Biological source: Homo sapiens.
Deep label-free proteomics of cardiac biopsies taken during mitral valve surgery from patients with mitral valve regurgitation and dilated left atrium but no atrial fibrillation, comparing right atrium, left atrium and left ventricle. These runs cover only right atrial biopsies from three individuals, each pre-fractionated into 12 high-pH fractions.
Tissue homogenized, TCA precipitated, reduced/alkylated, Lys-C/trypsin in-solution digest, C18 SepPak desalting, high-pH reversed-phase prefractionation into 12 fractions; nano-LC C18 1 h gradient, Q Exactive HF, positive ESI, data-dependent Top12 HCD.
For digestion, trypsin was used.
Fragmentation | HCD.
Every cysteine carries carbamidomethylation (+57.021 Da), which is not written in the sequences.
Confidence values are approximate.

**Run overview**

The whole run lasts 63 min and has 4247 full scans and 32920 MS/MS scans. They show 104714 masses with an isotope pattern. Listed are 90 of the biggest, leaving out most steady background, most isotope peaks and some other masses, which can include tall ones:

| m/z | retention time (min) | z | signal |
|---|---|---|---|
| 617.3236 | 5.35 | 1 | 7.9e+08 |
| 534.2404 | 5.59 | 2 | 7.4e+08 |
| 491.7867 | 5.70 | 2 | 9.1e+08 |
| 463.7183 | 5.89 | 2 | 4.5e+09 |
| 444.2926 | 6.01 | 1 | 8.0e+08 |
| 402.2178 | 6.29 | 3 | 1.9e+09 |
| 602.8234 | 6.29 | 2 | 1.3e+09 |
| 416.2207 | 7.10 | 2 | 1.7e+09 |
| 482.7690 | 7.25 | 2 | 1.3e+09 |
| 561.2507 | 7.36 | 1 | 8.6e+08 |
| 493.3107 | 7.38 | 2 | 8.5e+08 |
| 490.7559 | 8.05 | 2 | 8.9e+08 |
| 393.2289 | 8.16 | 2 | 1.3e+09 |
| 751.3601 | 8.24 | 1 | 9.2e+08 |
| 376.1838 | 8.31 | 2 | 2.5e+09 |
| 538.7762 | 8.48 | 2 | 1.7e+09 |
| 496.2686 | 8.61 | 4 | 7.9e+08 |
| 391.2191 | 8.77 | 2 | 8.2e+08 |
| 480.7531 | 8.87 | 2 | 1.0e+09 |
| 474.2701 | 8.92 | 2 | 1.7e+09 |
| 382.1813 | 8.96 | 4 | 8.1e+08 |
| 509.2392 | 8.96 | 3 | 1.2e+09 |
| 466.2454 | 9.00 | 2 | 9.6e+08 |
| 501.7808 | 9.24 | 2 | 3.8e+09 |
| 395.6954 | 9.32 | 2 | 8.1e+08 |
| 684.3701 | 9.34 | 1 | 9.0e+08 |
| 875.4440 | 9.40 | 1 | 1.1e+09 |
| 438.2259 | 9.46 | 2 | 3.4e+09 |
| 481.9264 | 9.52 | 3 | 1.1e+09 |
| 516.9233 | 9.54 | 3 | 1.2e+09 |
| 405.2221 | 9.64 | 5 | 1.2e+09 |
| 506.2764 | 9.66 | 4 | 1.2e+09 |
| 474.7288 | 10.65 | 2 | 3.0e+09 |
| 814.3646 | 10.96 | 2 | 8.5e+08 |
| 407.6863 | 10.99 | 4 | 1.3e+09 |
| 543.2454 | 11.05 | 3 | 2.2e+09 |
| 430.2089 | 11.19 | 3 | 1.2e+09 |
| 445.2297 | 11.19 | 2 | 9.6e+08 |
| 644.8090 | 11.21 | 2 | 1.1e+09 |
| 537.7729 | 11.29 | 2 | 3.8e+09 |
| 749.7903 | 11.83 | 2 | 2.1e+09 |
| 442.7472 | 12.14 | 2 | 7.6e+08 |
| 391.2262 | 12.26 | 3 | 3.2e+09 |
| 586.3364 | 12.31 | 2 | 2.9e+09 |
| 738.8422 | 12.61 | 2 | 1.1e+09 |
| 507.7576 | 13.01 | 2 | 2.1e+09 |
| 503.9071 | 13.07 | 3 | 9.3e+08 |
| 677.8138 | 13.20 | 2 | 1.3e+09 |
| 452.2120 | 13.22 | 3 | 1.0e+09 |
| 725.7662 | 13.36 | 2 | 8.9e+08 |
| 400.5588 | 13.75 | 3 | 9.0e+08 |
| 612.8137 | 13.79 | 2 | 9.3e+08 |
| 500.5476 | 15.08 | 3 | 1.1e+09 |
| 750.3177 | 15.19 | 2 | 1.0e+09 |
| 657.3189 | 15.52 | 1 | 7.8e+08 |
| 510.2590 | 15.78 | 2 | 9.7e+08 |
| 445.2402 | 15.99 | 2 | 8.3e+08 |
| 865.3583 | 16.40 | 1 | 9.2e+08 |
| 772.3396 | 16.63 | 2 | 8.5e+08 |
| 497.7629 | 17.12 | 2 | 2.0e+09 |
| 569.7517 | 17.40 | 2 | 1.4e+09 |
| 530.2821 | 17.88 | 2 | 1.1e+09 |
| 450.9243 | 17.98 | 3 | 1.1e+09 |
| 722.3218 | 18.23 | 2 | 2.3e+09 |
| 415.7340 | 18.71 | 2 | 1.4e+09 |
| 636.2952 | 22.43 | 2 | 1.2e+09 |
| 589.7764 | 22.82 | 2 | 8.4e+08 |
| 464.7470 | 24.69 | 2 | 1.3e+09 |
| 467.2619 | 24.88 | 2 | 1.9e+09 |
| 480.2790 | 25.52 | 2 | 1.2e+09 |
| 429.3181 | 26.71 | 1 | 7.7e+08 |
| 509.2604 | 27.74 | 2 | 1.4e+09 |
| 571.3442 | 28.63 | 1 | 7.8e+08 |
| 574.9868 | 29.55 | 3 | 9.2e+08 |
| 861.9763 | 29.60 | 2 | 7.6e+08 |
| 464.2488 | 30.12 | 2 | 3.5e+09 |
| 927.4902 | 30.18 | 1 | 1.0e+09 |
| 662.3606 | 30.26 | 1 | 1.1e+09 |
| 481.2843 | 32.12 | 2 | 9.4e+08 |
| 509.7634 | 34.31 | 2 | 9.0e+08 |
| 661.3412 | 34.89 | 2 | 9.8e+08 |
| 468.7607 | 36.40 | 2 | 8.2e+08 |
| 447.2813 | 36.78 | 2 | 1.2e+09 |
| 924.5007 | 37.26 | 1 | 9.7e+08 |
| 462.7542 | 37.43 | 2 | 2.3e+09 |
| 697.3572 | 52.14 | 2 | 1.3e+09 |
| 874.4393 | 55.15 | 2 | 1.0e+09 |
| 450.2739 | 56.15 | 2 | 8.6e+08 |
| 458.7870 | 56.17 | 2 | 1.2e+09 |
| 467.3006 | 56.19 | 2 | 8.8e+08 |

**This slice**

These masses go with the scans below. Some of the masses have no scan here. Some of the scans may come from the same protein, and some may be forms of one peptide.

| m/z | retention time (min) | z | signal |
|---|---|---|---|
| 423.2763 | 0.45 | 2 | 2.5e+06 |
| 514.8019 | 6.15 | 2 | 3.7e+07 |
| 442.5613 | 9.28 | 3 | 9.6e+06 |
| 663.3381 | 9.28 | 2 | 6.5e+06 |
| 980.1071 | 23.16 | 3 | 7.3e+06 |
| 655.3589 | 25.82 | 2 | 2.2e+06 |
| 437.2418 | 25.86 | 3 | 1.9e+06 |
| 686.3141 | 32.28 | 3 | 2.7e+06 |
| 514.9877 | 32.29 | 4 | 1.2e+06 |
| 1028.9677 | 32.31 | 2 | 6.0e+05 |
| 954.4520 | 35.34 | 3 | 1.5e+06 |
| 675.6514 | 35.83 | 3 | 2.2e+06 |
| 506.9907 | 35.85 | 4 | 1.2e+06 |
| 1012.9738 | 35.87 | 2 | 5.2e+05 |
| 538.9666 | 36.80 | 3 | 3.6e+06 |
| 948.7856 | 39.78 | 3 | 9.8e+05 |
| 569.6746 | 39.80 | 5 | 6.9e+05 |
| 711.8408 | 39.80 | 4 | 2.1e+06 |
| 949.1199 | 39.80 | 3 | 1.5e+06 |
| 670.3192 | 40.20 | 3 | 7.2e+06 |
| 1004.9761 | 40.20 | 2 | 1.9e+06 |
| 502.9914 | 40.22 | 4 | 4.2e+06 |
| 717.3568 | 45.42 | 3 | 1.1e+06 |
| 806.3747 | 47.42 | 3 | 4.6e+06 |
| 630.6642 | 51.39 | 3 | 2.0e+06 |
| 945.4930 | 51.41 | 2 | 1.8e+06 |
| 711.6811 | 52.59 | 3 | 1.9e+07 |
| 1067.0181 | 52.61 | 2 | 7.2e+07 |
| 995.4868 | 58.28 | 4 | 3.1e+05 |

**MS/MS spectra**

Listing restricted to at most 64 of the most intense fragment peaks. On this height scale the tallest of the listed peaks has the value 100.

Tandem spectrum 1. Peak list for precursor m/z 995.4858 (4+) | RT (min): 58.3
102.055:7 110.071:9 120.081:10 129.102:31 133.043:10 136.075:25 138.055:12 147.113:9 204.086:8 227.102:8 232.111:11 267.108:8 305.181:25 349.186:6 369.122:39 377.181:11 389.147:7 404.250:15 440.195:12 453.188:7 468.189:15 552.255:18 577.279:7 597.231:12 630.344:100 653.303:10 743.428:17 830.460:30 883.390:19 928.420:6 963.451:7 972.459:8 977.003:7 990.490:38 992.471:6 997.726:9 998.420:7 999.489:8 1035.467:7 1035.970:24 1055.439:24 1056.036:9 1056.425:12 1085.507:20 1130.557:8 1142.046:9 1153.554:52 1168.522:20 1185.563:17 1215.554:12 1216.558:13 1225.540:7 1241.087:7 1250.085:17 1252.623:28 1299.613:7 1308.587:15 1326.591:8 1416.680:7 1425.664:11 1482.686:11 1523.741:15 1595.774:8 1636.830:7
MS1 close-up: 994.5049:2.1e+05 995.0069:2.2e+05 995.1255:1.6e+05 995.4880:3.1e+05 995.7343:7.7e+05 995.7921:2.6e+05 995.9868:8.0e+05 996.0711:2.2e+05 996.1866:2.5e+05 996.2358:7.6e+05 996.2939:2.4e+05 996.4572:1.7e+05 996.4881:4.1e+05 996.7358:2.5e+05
Fragment annotation:
y1 +K	147.11
y3 +GT	305.18
y4 +V	404.25
y6 +PE	630.34
y7 +L	743.43
y8 +S	830.46
y9 +C	990.49
y10 +Y	1153.55
y10++	577.28
y11 +V	1252.62
y14 +GDV	1523.74
y15 +L	1636.83
b2 +HE	267.11
b3 +W	453.19
b4 +V	552.26
b5 +T	653.30
b7 +TE	883.39
b8 +N[Deamidated]	998.42
b9 +G	1055.44
b10 +I	1168.52
b11 +G	1225.54
b12 +T	1326.59
b13 +V	1425.66
b14 +G	1482.69
b15 +I	1595.77
b18++ +SNF	972.46
y1-H2O	129.10
b12-H2O	1308.59
b18-H2O++	963.45
internal PE	227.10
imm E	102.06
imm H	110.07
imm F	120.08
imm C(cam)	133.04
imm Y	136.08
Candidates, best first: {"HEWVTTEN[Deamidated]GIGTVGISNFAQEALGDVVYCSLPEVGTK": "98%"}
Protein: Glycine cleavage system H protein, mitochondrial (GCSH, P23434)

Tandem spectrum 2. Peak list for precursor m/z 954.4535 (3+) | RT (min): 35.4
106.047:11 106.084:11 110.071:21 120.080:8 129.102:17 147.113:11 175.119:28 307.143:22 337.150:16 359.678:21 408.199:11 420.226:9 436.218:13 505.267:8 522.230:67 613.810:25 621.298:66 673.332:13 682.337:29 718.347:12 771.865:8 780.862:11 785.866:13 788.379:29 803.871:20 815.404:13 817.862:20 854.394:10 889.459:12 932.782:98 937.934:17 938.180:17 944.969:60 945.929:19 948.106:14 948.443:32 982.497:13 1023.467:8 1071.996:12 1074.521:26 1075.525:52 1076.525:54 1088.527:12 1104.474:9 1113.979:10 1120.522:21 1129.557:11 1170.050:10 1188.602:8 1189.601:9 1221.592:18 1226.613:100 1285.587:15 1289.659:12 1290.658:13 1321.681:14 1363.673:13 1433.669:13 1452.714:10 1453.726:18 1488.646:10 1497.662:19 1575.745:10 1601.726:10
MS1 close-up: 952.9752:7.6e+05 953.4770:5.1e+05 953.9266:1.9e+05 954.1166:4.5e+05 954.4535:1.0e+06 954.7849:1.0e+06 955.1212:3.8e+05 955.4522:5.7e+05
Fragment annotation:
y1 +R	175.12
y4 +SKD	505.27
y8	982.50
y9 +F	1129.56
y10 +P	1226.61
y10++	613.81
y11 +H	1363.67
y11++	682.34
y13 +PD	1575.75
y13++	788.38
y17++	1023.47
y18++ +P	1072.00
y19++ +P	1120.52
y20++ +V	1170.05
b4	522.23
b5 +V	621.30
b6 +P	718.35
b6++	359.68
b7 +P	815.40
b7++	408.20
b11	1285.59
b13 +PD	1497.66
b14++ +H	817.86
y11-H2O++	673.33
y19-CH4SO++	1088.53
b11-CH4SO	1221.59
b13-CH4SO	1433.67
precursor-CH4SO+++	932.78
precursor-H2O+++	948.11
precursor-NH3+++	948.44
imm H	110.07
imm F	120.08
Candidates, best first: {"RSYDVPPPPM[Oxidation]EPDHPFYSNISKDR with an M+1 precursor": "85%"}
Protein: Phosphoglycerate mutase 1 (PGAM1, P18669) (or a close relative)

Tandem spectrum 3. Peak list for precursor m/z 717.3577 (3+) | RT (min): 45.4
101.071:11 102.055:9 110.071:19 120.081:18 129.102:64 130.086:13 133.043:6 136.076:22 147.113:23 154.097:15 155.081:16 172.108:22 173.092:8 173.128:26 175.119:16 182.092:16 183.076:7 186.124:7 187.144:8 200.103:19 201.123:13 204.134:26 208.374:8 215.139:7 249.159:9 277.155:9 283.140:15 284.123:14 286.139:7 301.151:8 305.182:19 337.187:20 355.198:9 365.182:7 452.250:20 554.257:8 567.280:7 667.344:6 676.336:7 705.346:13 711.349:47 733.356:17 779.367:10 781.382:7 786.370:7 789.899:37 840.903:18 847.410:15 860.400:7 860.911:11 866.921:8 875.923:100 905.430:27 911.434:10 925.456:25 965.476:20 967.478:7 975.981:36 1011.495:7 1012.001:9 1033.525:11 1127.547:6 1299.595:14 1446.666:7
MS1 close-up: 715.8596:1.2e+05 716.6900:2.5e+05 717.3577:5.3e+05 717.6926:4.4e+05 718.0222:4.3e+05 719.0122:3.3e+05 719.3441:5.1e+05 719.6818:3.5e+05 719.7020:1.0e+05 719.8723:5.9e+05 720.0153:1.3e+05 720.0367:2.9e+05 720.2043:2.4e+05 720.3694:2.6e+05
Fragment annotation:
y1 +K	147.11
y2 +G	204.13
y3 +T	305.18
y4 +F	452.25
y5 +D	567.28
y9	965.48
y12++ +TER	676.34
y13++ +N	733.36
y14++ +I	789.90
y15++ +D	847.41
y16++ +G	875.92
y17++ +V	925.46
y18++ +T	975.98
y19++ +A	1011.50
b2 +QA	200.10
b3 +T	301.15
y1-H2O	129.10
y1-NH3	130.09
y2-H2O	186.12
y16-H2O++	866.92
b2-H2O	182.09
b2-NH3	183.08
b3-H2O	283.14
b3-NH3	284.12
b6-H2O	554.26
b7-H2O	667.34
b8-H2O	781.38
b16-H2O++	840.90
a1	101.07
a2	172.11
precursor-H2O+++	711.35
internal PG	155.08
internal AT	173.09
internal TV-CO	173.13
internal TV	201.12
internal GDI	286.14
imm E	102.06
imm F	120.08
y19++ M+1	1012.00
Candidates, best first: {"QATVGDINTERPGMLDFTGK": "99%"}
Protein: Acyl-CoA-binding protein (DBI, P07108)

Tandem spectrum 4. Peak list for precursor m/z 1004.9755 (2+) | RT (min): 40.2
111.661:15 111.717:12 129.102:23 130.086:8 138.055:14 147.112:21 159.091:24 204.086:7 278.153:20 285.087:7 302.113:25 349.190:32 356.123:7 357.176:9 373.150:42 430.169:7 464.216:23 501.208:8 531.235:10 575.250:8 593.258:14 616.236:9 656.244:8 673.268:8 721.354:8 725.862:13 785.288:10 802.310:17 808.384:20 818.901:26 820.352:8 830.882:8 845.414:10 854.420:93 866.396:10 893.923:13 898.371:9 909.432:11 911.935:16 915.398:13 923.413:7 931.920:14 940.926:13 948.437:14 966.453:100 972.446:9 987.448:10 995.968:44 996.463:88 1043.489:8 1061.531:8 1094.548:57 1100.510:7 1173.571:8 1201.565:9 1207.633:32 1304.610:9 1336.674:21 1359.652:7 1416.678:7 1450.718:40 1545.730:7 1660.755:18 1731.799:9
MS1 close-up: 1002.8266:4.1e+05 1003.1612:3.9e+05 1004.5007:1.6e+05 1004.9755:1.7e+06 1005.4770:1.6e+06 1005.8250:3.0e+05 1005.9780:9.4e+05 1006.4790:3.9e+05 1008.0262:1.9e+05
Fragment annotation:
y1 +K	147.11
y2 +M	278.15
y3 +A	349.19
y4 +D	464.22
y5 +E	593.26
y6 +K	721.35
y7 +S	808.38
y8 +T	909.43
y9 +G	966.45
y10 +K	1094.55
y11 +L	1207.63
y12 +E	1336.67
y13 +N	1450.72
y13++	725.86
y14++ +W	818.90
y15++ +A	854.42
y16++ +D	911.94
b2 +WD	302.11
b3 +A	373.15
b5 +WN	673.27
b6 +E	802.31
b7 +L	915.40
b8 +K	1043.49
b9 +G	1100.51
b10 +T	1201.57
b12 +SK	1416.68
b13 +E	1545.73
b14 +D	1660.76
b14++	830.88
b15 +A	1731.80
b15++	866.40
b16++ +M	931.92
y1-H2O	129.10
y1-NH3	130.09
y5-H2O	575.25
y9-H2O	948.44
y15-H2O++	845.41
b5-NH3	656.24
b6-NH3	785.29
b7-NH3	898.37
b16-NH3++	923.41
a10	1173.57
precursor-H2O++	995.97
precursor-NH3++	996.46
internal NEL	357.18
internal WNE	430.17
internal AWNE	501.21
imm W	159.09
Candidates, best first: {"WDAWNELKGTSKEDAMK": "99%"}
Protein: Acyl-CoA-binding protein (DBI, P07108)

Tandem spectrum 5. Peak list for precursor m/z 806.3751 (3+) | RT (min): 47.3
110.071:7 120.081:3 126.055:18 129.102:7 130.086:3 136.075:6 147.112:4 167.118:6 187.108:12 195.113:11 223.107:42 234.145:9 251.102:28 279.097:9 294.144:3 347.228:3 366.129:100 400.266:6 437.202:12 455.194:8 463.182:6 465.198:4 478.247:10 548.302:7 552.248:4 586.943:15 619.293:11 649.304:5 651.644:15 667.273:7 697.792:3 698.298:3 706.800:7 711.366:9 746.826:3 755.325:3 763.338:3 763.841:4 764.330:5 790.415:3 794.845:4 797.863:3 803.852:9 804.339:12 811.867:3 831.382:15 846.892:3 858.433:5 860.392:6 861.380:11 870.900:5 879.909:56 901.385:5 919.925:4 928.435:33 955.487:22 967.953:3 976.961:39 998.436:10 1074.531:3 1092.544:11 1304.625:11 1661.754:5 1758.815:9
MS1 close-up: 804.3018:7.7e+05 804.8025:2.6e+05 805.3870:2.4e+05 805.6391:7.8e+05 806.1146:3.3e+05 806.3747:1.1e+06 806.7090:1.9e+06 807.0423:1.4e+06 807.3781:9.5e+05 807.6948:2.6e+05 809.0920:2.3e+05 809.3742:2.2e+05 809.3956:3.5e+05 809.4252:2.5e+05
Fragment annotation:
y1 +K	147.11
y2 +S	234.15
y3 +I	347.23
y5 +SN	548.30
y6 +Y	711.37
y7 +F	858.43
y8 +P	955.49
y8++	478.25
y9 +H	1092.54
y11 +PD	1304.63
y14 +PME	1661.75
y14++	831.38
y15 +P	1758.82
y15++	879.91
y16++ +P	928.44
y17++ +P	976.96
b2 +SY	251.10
b3 +D	366.13
b4 +V	465.20
y1-H2O	129.10
y1-NH3	130.09
y9-H2O	1074.53
y15-H2O++	870.90
y16-NH3++	919.93
y17-H2O++	967.95
a2	223.11
a4	437.20
internal PP-CO	167.12
internal PP	195.11
internal YD	279.10
internal PPME	455.19
internal PPPME	552.25
internal PPPPME	649.30
internal PPMEPD	667.27
imm H	110.07
imm F	120.08
imm Y	136.08
Candidates, best first: {"SYDVPPPPMEPDHPFYSNISK": "99%"}
Protein: Phosphoglycerate mutase 1 (PGAM1, P18669) (or a close relative)

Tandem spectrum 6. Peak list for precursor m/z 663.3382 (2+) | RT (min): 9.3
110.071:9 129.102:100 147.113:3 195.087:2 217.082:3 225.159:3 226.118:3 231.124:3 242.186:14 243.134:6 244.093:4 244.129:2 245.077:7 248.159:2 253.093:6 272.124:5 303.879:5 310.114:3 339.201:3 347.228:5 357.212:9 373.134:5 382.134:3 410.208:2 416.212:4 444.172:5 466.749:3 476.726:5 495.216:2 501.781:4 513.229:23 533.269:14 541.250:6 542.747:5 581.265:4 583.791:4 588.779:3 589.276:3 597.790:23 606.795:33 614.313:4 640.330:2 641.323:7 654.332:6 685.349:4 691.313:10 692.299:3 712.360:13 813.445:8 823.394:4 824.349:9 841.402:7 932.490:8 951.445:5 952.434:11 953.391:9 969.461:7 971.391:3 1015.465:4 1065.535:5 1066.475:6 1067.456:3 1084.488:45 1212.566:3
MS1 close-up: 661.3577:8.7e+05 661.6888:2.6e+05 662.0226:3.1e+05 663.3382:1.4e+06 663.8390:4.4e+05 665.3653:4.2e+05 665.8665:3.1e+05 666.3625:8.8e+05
Fragment annotation:
y4	513.23
y5 +K	641.32
y6 +A	712.36
y7 +E	841.40
y8 +Q	969.46
y9 +D	1084.49
y9++	542.75
y10++ +K	606.80
b2 +LK	242.19
b3 +D	357.21
b5 +QE	614.31
b6 +A	685.35
b7 +K	813.45
b9 +HD	1065.54
b9++	533.27
b10++ +E	597.79
y2-H2O	243.13
y4-H2O	495.22
y7-H2O	823.39
y8-H2O	951.45
y8-NH3	952.43
y8-NH3++	476.73
y9-H2O	1066.48
y9-NH3	1067.46
b2-NH3	225.16
b3-H2O	339.20
b8-H2O	932.49
b8-H2O++	466.75
b10-H2O++	588.78
b10-NH3++	589.28
precursor-H2O++	654.33
internal DE-CO	217.08
internal DQ	244.09
internal KD	244.13
internal DE	245.08
internal HD	253.09
internal DQE	373.13
internal HDE	382.13
internal DQEA	444.17
imm H	110.07
Candidates, best first: {"LKDQEAKHDEL": "99%"}
Protein: Peptidyl-prolyl cis-trans isomerase FKBP9 (FKBP9, O95302)

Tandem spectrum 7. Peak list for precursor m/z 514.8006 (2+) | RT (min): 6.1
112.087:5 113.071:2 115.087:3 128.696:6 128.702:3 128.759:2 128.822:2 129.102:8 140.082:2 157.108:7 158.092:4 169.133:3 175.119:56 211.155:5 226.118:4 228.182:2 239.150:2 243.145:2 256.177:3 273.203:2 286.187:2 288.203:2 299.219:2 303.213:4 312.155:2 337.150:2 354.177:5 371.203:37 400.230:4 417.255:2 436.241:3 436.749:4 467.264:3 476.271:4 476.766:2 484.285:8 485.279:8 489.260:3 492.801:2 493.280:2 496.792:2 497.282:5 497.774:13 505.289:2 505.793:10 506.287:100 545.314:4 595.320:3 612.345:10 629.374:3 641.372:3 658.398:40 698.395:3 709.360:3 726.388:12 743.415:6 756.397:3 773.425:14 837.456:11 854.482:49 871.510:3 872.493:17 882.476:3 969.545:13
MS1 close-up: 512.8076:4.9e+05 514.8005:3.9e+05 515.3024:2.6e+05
Fragment annotation:
y1 +R	175.12
y2 +K	303.21
y3 +N	417.26
y4 +Q	545.31
y5 +I	658.40
y6 +D	773.43
y7 +V	872.49
y7++	436.75
b2 +RV	256.18
b3 +D	371.20
b4 +I	484.29
b5 +Q	612.35
b6 +N	726.39
b7 +K	854.48
y1-H2O	157.11
y1-NH3	158.09
y2-NH3	286.19
y3-NH3	400.23
y5-NH3	641.37
y6-NH3	756.40
b2-NH3	239.15
b3-NH3	354.18
b4-NH3	467.26
b5-NH3	595.32
b6-NH3	709.36
b7-NH3	837.46
a2	228.18
a6	698.40
precursor-H2O++	505.79
precursor-NH3++	506.29
internal NK	243.15
imm R-NH3	112.09
Candidates, best first: {"RVDIQNKR": "99%"}
Protein: Transcriptional activator protein Pur-alpha (PURA, Q00577)

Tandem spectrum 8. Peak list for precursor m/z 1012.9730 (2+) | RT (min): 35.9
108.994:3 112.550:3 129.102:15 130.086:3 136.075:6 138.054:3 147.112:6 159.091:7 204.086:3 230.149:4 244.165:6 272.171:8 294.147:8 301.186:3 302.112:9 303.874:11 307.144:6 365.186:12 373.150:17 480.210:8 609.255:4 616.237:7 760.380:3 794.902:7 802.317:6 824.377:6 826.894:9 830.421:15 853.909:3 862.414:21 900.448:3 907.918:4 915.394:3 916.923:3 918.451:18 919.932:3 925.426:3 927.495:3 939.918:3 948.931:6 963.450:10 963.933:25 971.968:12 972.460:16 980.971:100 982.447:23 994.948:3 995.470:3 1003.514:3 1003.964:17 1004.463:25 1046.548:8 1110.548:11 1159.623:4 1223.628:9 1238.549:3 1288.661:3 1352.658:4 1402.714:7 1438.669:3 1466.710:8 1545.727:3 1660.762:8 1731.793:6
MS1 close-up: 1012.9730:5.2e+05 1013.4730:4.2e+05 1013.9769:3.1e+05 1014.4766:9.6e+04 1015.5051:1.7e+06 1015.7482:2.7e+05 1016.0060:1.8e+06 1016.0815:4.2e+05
Compared with scan 4, the neutral mass is about 15.99 Da heavier. Shared peaks include scan 4's b2, b3, b6, b7, b13, b14, b15 and y1. Shifted by that mass, divided by the ion's charge: scan 4's b16++ to 939.92, y2 to 294.15, y3 to 365.19, y4 to 480.21, y5 to 609.26.
Fragment annotation:
y1 +K	147.11
y2 +M[Oxidation]	294.15
y3 +A	365.19
y4 +D	480.21
y5 +E	609.26
y7 +SK	824.38
y8 +T	925.43
y9 +G	982.45
y10 +K	1110.55
y11 +L	1223.63
y12 +E	1352.66
y13 +N	1466.71
y14++ +W	826.89
y15++ +A	862.41
y16++ +D	919.93
b2 +WD	302.11
b3 +A	373.15
b6 +WNE	802.32
b7 +L	915.39
b13	1545.73
b14 +D	1660.76
b15 +A	1731.79
b16++ +M[Oxidation]	939.92
y1-H2O	129.10
y1-NH3	130.09
y2-CH4SO	230.15
y3-CH4SO	301.19
y7-CH4SO	760.38
y9-CH4SO	918.45
y10-CH4SO	1046.55
y11-CH4SO	1159.62
y12-CH4SO	1288.66
y13-CH4SO	1402.71
y14-CH4SO++	794.90
y15-CH4SO++	830.42
y15-NH3++	853.91
precursor-CH4SO++	980.97
precursor-H2O++	1003.96
precursor-NH3++	1004.46
imm W	159.09
Candidates, best first: {"WDAWNELKGTSKEDAM[Oxidation]K": "99%"}
Protein: Acyl-CoA-binding protein (DBI, P07108)

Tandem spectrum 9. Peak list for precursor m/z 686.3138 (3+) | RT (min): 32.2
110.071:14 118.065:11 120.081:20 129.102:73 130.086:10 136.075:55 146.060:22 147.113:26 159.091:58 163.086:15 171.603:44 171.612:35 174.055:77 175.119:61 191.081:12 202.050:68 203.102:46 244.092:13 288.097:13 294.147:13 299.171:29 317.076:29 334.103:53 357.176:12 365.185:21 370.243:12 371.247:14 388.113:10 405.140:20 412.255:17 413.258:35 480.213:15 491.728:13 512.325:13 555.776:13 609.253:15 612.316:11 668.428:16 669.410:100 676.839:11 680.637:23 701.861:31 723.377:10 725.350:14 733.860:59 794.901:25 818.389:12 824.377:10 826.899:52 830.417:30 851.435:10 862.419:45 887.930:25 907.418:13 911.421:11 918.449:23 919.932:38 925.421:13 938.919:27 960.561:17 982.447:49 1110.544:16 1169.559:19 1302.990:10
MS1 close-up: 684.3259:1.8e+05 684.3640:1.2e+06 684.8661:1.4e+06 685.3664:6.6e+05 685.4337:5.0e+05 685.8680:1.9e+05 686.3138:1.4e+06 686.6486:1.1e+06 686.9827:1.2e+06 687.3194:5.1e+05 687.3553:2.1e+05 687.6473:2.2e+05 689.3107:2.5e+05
Relative to scan 8, this peptide measures about 31.99 Da heavier. Shared peaks include that scan's y5, y7, y8, y9, y10, y14++, y15++ and y16++. Moved by the same mass: that scan's b2 to 334.10, b3 to 405.14.
Fragment annotation:
y1 +K	147.11
y2 +M[Oxidation]	294.15
y3 +A	365.19
y4 +D	480.21
y5 +E	609.25
y7 +SK	824.38
y8 +T	925.42
y9 +G	982.45
y9++	491.73
y10 +K	1110.54
y10++	555.78
y11++ +L	612.32
y12++ +E	676.84
y13++ +N	733.86
y14++ +W	826.90
y15++ +A	862.42
y16++ +D	919.93
b2 +W[Dioxidation]D	334.10
b3 +A	405.14
y1-H2O	129.10
y1-NH3	130.09
y8-H2O	907.42
y9-CH4SO	918.45
y13-CH4SO++	701.86
y13-NH3++	725.35
y14-CH4SO++	794.90
y14-NH3++	818.39
y15-CH4SO++	830.42
y16-CH4SO++	887.93
y16-NH3++	911.42
a1	191.08
precursor-NH3+++	680.64
internal NEL	357.18
imm W	159.09
Candidates, best first: {"W[Dioxidation]DAWNELKGTSKEDAM[Oxidation]K": "90%"}
Protein: Acyl-CoA-binding protein (DBI, P07108)

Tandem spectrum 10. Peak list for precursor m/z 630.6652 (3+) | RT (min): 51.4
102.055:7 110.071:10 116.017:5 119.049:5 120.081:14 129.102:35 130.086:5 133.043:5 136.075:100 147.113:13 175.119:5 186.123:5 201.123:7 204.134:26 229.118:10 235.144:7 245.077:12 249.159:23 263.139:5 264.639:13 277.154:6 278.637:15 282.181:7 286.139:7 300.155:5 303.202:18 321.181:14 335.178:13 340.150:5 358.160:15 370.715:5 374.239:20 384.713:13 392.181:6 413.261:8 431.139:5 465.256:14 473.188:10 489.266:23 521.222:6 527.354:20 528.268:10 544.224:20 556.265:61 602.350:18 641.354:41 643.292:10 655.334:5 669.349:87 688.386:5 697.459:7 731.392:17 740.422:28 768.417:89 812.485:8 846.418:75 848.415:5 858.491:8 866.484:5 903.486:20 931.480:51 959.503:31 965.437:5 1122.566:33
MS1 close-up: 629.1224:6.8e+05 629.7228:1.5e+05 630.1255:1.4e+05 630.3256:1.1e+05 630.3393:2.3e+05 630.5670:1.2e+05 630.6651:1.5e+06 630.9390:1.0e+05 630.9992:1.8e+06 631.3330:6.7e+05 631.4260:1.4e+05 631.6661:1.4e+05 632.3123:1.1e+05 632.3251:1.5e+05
Fragment annotation:
y1 +K	147.11
y2 +G	204.13
y3 +V	303.20
y4 +A	374.24
y5 +D	489.27
y6 +I	602.35
y7 +E	731.39
y8 +D	846.42
y9 +I	959.50
y10 +Y	1122.57
b5	556.27
b5++	278.64
b6 +I	669.35
b6++	335.18
b7 +V	768.42
b7++	384.71
b8 +Y	931.48
y1-H2O	129.10
y1-NH3	130.09
y2-H2O	186.12
a5	528.27
a6	641.35
a7	740.42
a8	903.49
internal ID-CO	201.12
internal ID	229.12
internal VY-CO	235.14
internal DE	245.08
internal YI-CO	249.16
internal VY	263.14
internal YI	277.15
internal DAV	286.14
internal IDA	300.16
internal IDE-H2O	340.15
internal IDE	358.16
internal YID	392.18
internal DEID	473.19
internal YIDE	521.22
imm E	102.06
imm C(cam)	133.04
imm Y	136.08
Candidates, best first: {"ARAPCIVYIDEIDAVGK": "99%"}
Protein: Mitochondrial inner membrane m-AAA protease component paraplegin (SPG7, Q9UQ90)

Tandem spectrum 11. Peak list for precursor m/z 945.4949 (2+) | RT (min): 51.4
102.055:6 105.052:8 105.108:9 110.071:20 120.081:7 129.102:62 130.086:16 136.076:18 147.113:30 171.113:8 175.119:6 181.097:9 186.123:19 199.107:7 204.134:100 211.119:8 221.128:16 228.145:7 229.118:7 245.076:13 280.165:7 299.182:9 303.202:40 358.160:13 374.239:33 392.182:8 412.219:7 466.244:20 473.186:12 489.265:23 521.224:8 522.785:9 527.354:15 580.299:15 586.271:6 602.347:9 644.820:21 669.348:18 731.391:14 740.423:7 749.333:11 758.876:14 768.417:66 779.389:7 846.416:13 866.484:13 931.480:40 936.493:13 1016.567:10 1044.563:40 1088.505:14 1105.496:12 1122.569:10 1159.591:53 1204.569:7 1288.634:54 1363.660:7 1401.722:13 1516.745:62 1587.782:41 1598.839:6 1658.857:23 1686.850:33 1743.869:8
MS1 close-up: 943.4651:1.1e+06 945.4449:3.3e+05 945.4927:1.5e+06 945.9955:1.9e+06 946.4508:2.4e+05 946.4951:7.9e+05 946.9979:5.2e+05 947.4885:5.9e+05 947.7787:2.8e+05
The same neutral mass as scan 10, at another charge and at about the same time. Recurring here: scan 10's y2, y3, y4, y5, y6, y7, y8 and y10.
Fragment annotation:
y1 +K	147.11
y2 +G	204.13
y3 +V	303.20
y4 +A	374.24
y5 +D	489.27
y6 +I	602.35
y7 +E	731.39
y8 +D	846.42
y10 +YI	1122.57
b2 +AR	228.15
b3 +A	299.18
b6 +PCI	669.35
b7 +V	768.42
b8 +Y	931.48
b8++	466.24
b9 +I	1044.56
b9++	522.79
b10 +D	1159.59
b10++	580.30
b11 +E	1288.63
b11++	644.82
b12 +I	1401.72
b13 +D	1516.75
b13++	758.88
b14 +A	1587.78
b15 +V	1686.85
b16 +G	1743.87
y1-H2O	129.10
y1-NH3	130.09
y2-H2O	186.12
b2-NH3	211.12
a7	740.42
a9	1016.57
a15	1658.86
precursor-H2O++	936.49
internal AV	171.11
internal ID	229.12
internal DE	245.08
internal IDE	358.16
internal YID	392.18
internal DEID	473.19
internal YIDE	521.22
imm E	102.06
imm Y	136.08
Candidates, best first: {"ARAPCIVYIDEIDAVGK": "99%"}
Protein: Mitochondrial inner membrane m-AAA protease component paraplegin (SPG7, Q9UQ90)

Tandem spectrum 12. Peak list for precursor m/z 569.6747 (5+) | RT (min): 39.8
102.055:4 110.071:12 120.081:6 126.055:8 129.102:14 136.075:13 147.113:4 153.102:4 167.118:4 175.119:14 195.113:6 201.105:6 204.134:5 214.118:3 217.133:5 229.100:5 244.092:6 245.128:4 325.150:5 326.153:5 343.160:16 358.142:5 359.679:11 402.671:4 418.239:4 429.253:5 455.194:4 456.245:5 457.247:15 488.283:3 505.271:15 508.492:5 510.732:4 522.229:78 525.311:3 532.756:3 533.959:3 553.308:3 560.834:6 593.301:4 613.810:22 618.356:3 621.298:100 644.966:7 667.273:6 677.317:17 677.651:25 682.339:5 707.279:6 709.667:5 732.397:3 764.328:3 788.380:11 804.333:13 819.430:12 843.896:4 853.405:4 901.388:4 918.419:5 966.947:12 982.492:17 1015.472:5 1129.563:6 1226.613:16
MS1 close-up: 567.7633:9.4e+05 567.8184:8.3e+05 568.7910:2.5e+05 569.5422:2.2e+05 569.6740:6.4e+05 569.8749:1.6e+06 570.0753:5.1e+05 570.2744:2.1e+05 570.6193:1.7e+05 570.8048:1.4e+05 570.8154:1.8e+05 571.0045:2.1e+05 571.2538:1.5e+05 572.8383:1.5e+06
Fragment annotation:
y1 +R	175.12
y3 +KD	418.24
y4 +S	505.27
y5 +I	618.36
y6 +N	732.40
y7 +S	819.43
y8 +Y	982.49
y9 +F	1129.56
y10 +P	1226.61
y10++	613.81
y11++ +H	682.34
y13++ +PD	788.38
y15++ +ME	918.42
y16++ +P	966.95
y16+++	644.97
y17++ +P	1015.47
y17+++	677.32
y18+++ +P	709.67
b4	522.23
b5 +V	621.30
b6++ +P	359.68
y14-H2O++	843.90
a5	593.30
internal PP-CO	167.12
internal PP	195.11
internal PM-CO	201.11
internal PF-CO	217.13
internal PM	229.10
internal PF	245.13
internal PPM	326.15
internal PME	358.14
internal PPME	455.19
internal PPMEPD	667.27
internal PMEPDH	707.28
imm E	102.06
imm H	110.07
imm F	120.08
imm Y	136.08
y17+++ M+1	677.65
Candidates, best first: {"RSYDVPPPPMEPDHPFYSNISKDR": "99%"}
Protein: Phosphoglycerate mutase 1 (PGAM1, P18669) (or a close relative)

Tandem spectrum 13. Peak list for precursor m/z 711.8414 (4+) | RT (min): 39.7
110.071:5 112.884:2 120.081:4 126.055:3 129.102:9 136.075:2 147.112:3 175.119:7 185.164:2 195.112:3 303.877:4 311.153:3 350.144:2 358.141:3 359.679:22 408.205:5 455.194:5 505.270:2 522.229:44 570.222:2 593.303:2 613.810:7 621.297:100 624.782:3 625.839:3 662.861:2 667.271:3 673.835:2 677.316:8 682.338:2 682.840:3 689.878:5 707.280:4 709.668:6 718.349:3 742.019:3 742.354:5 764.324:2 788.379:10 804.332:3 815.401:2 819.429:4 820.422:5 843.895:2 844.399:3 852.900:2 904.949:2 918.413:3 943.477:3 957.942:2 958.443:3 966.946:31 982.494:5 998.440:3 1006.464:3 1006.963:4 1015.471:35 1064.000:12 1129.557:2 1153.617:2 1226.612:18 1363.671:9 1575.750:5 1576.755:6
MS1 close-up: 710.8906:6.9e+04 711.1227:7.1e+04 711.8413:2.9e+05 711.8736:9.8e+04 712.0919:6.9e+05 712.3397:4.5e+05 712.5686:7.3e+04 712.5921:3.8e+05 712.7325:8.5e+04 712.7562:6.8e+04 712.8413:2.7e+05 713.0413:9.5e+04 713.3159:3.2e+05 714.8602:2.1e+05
Same neutral mass as scan 12, at another charge and at about the same time. Recurring here: scan 12's y10++, y11++, y13++, y15++, y16++, y17++, y17+++ and y18+++.
Fragment annotation:
y1 +R	175.12
y4 +SKD	505.27
y7 +SNI	819.43
y8 +Y	982.49
y9 +F	1129.56
y10 +P	1226.61
y10++	613.81
y11 +H	1363.67
y11++	682.34
y13 +PD	1575.75
y13++	788.38
y14++ +E	852.90
y15++ +M	918.41
y16++ +P	966.95
y17++ +P	1015.47
y17+++	677.32
y18++ +P	1064.00
y18+++	709.67
y19+++ +P	742.02
b4	522.23
b5 +V	621.30
b5++	311.15
b6 +P	718.35
b6++	359.68
b7 +P	815.40
b7++	408.21
y14-H2O++	843.90
y16-H2O++	957.94
y17-H2O++	1006.46
y17-NH3++	1006.96
a5	593.30
internal PP	195.11
internal PDH	350.14
internal PME	358.14
internal PPME	455.19
internal PMEPD	570.22
internal PPMEPD	667.27
internal PMEPDH	707.28
imm H	110.07
imm F	120.08
imm Y	136.08
y11++ M+1	682.84
y19+++ M+1	742.35
y14-H2O++ M+1	844.40
y16-H2O++ M+1	958.44
y13 M+1	1576.76
Candidates, best first: {"RSYDVPPPPMEPDHPFYSNISKDR": "99%"}
Protein: Phosphoglycerate mutase 1 (PGAM1, P18669) (or a close relative)

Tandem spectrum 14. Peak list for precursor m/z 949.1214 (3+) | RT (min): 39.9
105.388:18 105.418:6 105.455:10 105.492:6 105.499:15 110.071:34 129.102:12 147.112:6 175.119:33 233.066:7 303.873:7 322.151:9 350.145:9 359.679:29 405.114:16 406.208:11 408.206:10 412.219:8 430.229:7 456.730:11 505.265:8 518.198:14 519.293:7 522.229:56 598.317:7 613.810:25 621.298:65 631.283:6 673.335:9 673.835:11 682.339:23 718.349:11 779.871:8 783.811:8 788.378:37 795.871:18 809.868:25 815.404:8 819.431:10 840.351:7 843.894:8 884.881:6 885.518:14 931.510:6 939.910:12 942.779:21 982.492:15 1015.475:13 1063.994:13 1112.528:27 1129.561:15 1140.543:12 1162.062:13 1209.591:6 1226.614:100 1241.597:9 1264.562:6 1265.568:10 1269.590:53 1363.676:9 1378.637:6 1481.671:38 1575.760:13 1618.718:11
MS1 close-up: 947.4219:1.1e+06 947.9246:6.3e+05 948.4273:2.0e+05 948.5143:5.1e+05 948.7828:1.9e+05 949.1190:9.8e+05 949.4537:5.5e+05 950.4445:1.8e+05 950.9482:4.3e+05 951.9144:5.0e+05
Fragment annotation:
y1 +R	175.12
y7	819.43
y8 +Y	982.49
y9 +F	1129.56
y10 +P	1226.61
y10++	613.81
y11 +H	1363.68
y11++	682.34
y13 +PD	1575.76
y13++	788.38
y17++	1015.48
y18++ +P	1063.99
y19++ +P	1112.53
y20++ +V	1162.06
b4	522.23
b5 +V	621.30
b6 +P	718.35
b6++	359.68
b7 +P	815.40
b7++	408.21
b8++ +P	456.73
b10 +PM	1140.54
b11 +E	1269.59
b13 +PD	1481.67
b14 +H	1618.72
b14++	809.87
y10-NH3	1209.59
y11-H2O++	673.34
y13-NH3++	779.87
y14-H2O++	843.89
a11	1241.60
precursor-H2O+++	942.78
internal PDH	350.15
imm H	110.07
y11-H2O++ M+1	673.84
Candidates, best first: {"RSYDVPPPPMEPDHPFYSNISKDR with an M+1 precursor": "99%"}
Protein: Phosphoglycerate mutase 1 (PGAM1, P18669) (or a close relative)

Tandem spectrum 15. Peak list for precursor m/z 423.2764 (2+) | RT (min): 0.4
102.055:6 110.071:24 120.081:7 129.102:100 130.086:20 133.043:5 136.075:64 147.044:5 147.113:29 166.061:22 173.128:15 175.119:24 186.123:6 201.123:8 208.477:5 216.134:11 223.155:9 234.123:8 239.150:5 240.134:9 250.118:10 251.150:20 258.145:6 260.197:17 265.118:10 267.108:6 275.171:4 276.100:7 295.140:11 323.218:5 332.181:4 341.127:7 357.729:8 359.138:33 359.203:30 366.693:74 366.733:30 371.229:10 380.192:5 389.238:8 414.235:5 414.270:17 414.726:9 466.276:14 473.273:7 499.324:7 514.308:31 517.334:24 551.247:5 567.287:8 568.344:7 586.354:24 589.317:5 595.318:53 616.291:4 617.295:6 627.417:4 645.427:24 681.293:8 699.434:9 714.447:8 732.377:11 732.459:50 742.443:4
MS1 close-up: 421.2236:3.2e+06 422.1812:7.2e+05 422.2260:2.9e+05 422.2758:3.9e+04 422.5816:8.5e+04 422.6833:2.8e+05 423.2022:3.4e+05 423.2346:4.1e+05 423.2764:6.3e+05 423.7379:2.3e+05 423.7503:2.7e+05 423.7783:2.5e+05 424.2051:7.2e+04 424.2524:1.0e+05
Fragment annotation:
y1 +K	147.11
y2 +L	260.20
y3 +E	389.24
y4 +K	517.33
y5 +K	645.43
y5++	323.22
y6 +S	732.46
y6++	366.73
b2 +LS	201.12
b5 +KKE	586.35
b6 +L	699.43
y1-H2O	129.10
y1-NH3	130.09
y3-H2O	371.23
y4-H2O	499.32
y5-H2O	627.42
y6-H2O	714.45
y6-H2O++	357.73
b5-H2O	568.34
a2	173.13
precursor-H2O++	414.27
internal SKKE	473.27
imm E	102.06
Candidates, best first: {"LSKKELK": "99%"}
Protein: Protein S100-A1 (S100A1, P23297) (or a close relative)

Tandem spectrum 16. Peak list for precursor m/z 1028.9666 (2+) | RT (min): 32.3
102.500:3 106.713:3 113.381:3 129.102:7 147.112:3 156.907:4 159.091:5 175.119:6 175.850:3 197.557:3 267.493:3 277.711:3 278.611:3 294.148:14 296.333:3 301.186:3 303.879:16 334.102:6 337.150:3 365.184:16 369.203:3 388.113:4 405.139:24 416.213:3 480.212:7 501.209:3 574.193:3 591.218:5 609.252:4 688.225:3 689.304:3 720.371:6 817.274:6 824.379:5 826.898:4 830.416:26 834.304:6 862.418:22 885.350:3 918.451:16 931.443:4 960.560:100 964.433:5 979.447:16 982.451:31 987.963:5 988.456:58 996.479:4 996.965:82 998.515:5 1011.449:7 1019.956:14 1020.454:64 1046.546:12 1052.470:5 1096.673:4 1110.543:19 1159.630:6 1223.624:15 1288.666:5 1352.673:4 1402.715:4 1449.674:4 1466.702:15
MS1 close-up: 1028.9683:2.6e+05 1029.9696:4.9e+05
Same neutral mass as scan 9, in a different charge state and at about the same time. Recurring here: scan 9's y3, y4, y5, y7, y9, y10, y14++ and y15++.
Fragment annotation:
y1 +K	147.11
y2 +M[Oxidation]	294.15
y3 +A	365.18
y4 +D	480.21
y5 +E	609.25
y7 +SK	824.38
y9 +GT	982.45
y10 +K	1110.54
y11 +L	1223.62
y12 +E	1352.67
y13 +N	1466.70
y14++ +W	826.90
y15++ +A	862.42
b2 +W[Dioxidation]D	334.10
b3 +A	405.14
b4 +W	591.22
b6 +NE	834.30
y1-H2O	129.10
y3-CH4SO	301.19
y4-CH4SO	416.21
y9-CH4SO	918.45
y9-H2O	964.43
y10-CH4SO	1046.55
y11-CH4SO	1159.63
y12-CH4SO	1288.67
y13-CH4SO	1402.72
y13-NH3	1449.67
y15-CH4SO++	830.42
b6-NH3	817.27
precursor-CH4SO++	996.97
precursor-H2O++	1019.96
precursor-NH3++	1020.45
internal AWNE	501.21
imm W	159.09
Candidates, best first: {"W[Dioxidation]DAWNELKGTSKEDAM[Oxidation]K": "90%"}
Protein: Acyl-CoA-binding protein (DBI, P07108)

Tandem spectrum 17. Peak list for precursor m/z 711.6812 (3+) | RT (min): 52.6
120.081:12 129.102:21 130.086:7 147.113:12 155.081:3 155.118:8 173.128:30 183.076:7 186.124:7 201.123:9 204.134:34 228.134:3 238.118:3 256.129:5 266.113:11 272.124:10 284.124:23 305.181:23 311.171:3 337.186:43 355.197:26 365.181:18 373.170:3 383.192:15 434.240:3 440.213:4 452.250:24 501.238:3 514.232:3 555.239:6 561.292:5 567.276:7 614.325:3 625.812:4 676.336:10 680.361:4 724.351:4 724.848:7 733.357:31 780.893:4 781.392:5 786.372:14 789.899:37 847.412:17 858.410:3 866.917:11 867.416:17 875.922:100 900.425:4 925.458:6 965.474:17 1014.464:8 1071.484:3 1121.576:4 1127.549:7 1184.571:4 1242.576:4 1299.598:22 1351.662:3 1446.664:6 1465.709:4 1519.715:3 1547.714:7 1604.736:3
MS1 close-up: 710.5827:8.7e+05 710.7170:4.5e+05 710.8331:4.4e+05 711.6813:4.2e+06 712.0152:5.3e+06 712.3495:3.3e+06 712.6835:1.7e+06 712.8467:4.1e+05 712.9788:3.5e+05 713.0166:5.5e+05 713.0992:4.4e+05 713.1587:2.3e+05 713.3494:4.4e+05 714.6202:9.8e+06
Relative to scan 3, the neutral mass is about 17.03 Da lighter. Recurring here: scan 3's y5, y9, y12++, y13++, y14++, y15++, y16++ and y17++. Moved by the same mass: that scan's b2 to 183.08, b3 to 284.12.
Fragment annotation:
y1 +K	147.11
y2 +G	204.13
y3 +T	305.18
y4 +F	452.25
y5 +D	567.28
y6 +L	680.36
y9 +PGM	965.47
y10 +R	1121.58
y10++	561.29
y11++ +E	625.81
y12 +T	1351.66
y12++	676.34
y13 +N	1465.71
y13++	733.36
y14++ +I	789.90
y15++ +D	847.41
y16++ +G	875.92
y17++ +V	925.46
b2 +[Gln->pyro-Glu]-QA	183.08
b3 +T	284.12
b4 +V	383.19
b5 +G	440.21
b6 +D	555.24
y1-H2O	129.10
y1-NH3	130.09
y2-H2O	186.12
y4-H2O	434.24
y13-H2O++	724.35
y13-NH3++	724.85
y14-H2O++	780.89
y14-NH3++	781.39
y16-H2O++	866.92
y16-NH3++	867.42
b3-H2O	266.11
b4-H2O	365.18
a2	155.08
a3	256.13
a4	355.20
internal TV-CO	173.13
internal TV	201.12
internal IN	228.13
internal VGD	272.12
internal TVGD	373.17
internal NTER	501.24
internal PGMLD	514.23
imm F	120.08
Candidates, best first: {"[Gln->pyro-Glu]-QATVGDINTERPGMLDFTGK": "99%"}
Protein: Acyl-CoA-binding protein (DBI, P07108)

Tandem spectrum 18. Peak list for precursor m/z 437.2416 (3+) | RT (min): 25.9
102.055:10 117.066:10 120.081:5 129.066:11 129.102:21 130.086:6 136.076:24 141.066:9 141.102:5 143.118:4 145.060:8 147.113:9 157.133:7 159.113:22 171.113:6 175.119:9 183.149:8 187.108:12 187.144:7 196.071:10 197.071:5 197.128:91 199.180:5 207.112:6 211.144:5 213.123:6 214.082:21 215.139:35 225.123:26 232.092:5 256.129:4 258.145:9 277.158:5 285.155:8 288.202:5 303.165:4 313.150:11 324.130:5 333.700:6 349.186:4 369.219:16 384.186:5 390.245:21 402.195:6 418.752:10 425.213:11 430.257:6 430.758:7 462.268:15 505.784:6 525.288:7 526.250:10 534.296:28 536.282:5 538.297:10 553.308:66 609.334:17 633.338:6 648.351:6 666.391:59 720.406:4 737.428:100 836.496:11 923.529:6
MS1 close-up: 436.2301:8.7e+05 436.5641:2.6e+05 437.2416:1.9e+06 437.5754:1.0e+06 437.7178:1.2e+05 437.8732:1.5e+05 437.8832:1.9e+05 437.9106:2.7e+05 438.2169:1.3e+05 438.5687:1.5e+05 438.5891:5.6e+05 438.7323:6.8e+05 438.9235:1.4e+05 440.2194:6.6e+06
Fragment annotation:
y1 +K	147.11
y3 +SR	390.25
y4 +Y	553.31
y4++	277.16
y5 +L	666.39
y5++	333.70
y6 +A	737.43
y6++	369.22
y7 +V	836.50
y7++	418.75
y8 +S	923.53
y8++	462.27
y9++ +S	505.78
y10++ +G	534.30
y1-H2O	129.10
y1-NH3	130.09
y4-NH3	536.28
y6-NH3	720.41
y10-H2O++	525.29
b2-H2O	225.12
a1	102.06
a2	215.14
internal GS-CO	117.07
internal LG-CO	143.12
internal GS	145.06
internal SV-CO	159.11
internal LG	171.11
internal SV	187.11
internal GSS-H2O	214.08
internal GSS	232.09
internal LGS	258.15
imm Y	136.08
Candidates, best first: {"ELGSSVALYSRK": "99%"}
Protein: Heat shock protein 75 kDa, mitochondrial (TRAP1, Q12931)

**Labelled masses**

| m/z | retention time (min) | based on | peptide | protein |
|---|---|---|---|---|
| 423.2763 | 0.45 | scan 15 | LSKKELK | S100A1 (or a close relative) |
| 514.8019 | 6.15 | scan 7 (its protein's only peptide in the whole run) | RVDIQNKR | PURA (rests on one peptide) |
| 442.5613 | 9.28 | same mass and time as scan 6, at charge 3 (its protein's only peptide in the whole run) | LKDQEAKHDEL | FKBP9 (rests on one peptide) |
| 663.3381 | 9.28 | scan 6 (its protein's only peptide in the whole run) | LKDQEAKHDEL | FKBP9 (rests on one peptide) |
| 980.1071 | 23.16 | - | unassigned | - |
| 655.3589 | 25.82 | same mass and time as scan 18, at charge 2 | ELGSSVALYSRK | TRAP1 |
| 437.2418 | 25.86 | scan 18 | ELGSSVALYSRK | TRAP1 |
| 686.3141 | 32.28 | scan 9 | W[Dioxidation]DAWNELKGTSKEDAM[Oxidation]K | DBI |
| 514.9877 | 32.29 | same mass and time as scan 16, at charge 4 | W[Dioxidation]DAWNELKGTSKEDAM[Oxidation]K | DBI |
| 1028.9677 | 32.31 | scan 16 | W[Dioxidation]DAWNELKGTSKEDAM[Oxidation]K | DBI |
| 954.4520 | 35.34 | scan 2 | RSYDVPPPPM[Oxidation]EPDHPFYSNISKDR with an M+1 precursor | PGAM1 (or a close relative) |
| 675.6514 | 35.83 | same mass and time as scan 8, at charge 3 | WDAWNELKGTSKEDAM[Oxidation]K | DBI |
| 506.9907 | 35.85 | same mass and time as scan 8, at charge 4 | WDAWNELKGTSKEDAM[Oxidation]K | DBI |
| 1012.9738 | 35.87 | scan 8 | WDAWNELKGTSKEDAM[Oxidation]K | DBI |
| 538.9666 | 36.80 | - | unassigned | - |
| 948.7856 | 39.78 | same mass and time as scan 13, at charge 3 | RSYDVPPPPMEPDHPFYSNISKDR | PGAM1 (or a close relative) |
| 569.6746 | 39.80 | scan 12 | RSYDVPPPPMEPDHPFYSNISKDR | PGAM1 (or a close relative) |
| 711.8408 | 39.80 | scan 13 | RSYDVPPPPMEPDHPFYSNISKDR | PGAM1 (or a close relative) |
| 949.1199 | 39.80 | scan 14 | RSYDVPPPPMEPDHPFYSNISKDR with an M+1 precursor | PGAM1 (or a close relative) |
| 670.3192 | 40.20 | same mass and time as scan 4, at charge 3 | WDAWNELKGTSKEDAMK | DBI |
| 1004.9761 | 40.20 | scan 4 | WDAWNELKGTSKEDAMK | DBI |
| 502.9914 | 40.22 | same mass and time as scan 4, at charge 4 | WDAWNELKGTSKEDAMK | DBI |
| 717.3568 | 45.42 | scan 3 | QATVGDINTERPGMLDFTGK | DBI |
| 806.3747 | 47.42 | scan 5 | SYDVPPPPMEPDHPFYSNISK | PGAM1 (or a close relative) |
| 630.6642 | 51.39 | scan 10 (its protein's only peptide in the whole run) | ARAPCIVYIDEIDAVGK | SPG7 (rests on one peptide) |
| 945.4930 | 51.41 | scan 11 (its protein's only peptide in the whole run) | ARAPCIVYIDEIDAVGK | SPG7 (rests on one peptide) |
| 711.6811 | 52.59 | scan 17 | [Gln->pyro-Glu]-QATVGDINTERPGMLDFTGK | DBI |
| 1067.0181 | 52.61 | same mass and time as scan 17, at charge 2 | [Gln->pyro-Glu]-QATVGDINTERPGMLDFTGK | DBI |
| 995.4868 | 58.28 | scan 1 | HEWVTTEN[Deamidated]GIGTVGISNFAQEALGDVVYCSLPEVGTK | GCSH |

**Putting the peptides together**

- Scans 2, 5, 12, 13 and 14: 2 peptides of Phosphoglycerate mutase 1 (PGAM1, P18669). These scans cover residues 117-140 of its 254 residues. Each could also come from a close relative.
- Scans 3, 4, 8, 9, 16 and 17: 2 peptides of Acyl-CoA-binding protein (DBI, P07108). These scans cover residues 34-53 and 56-72 of its 87 residues.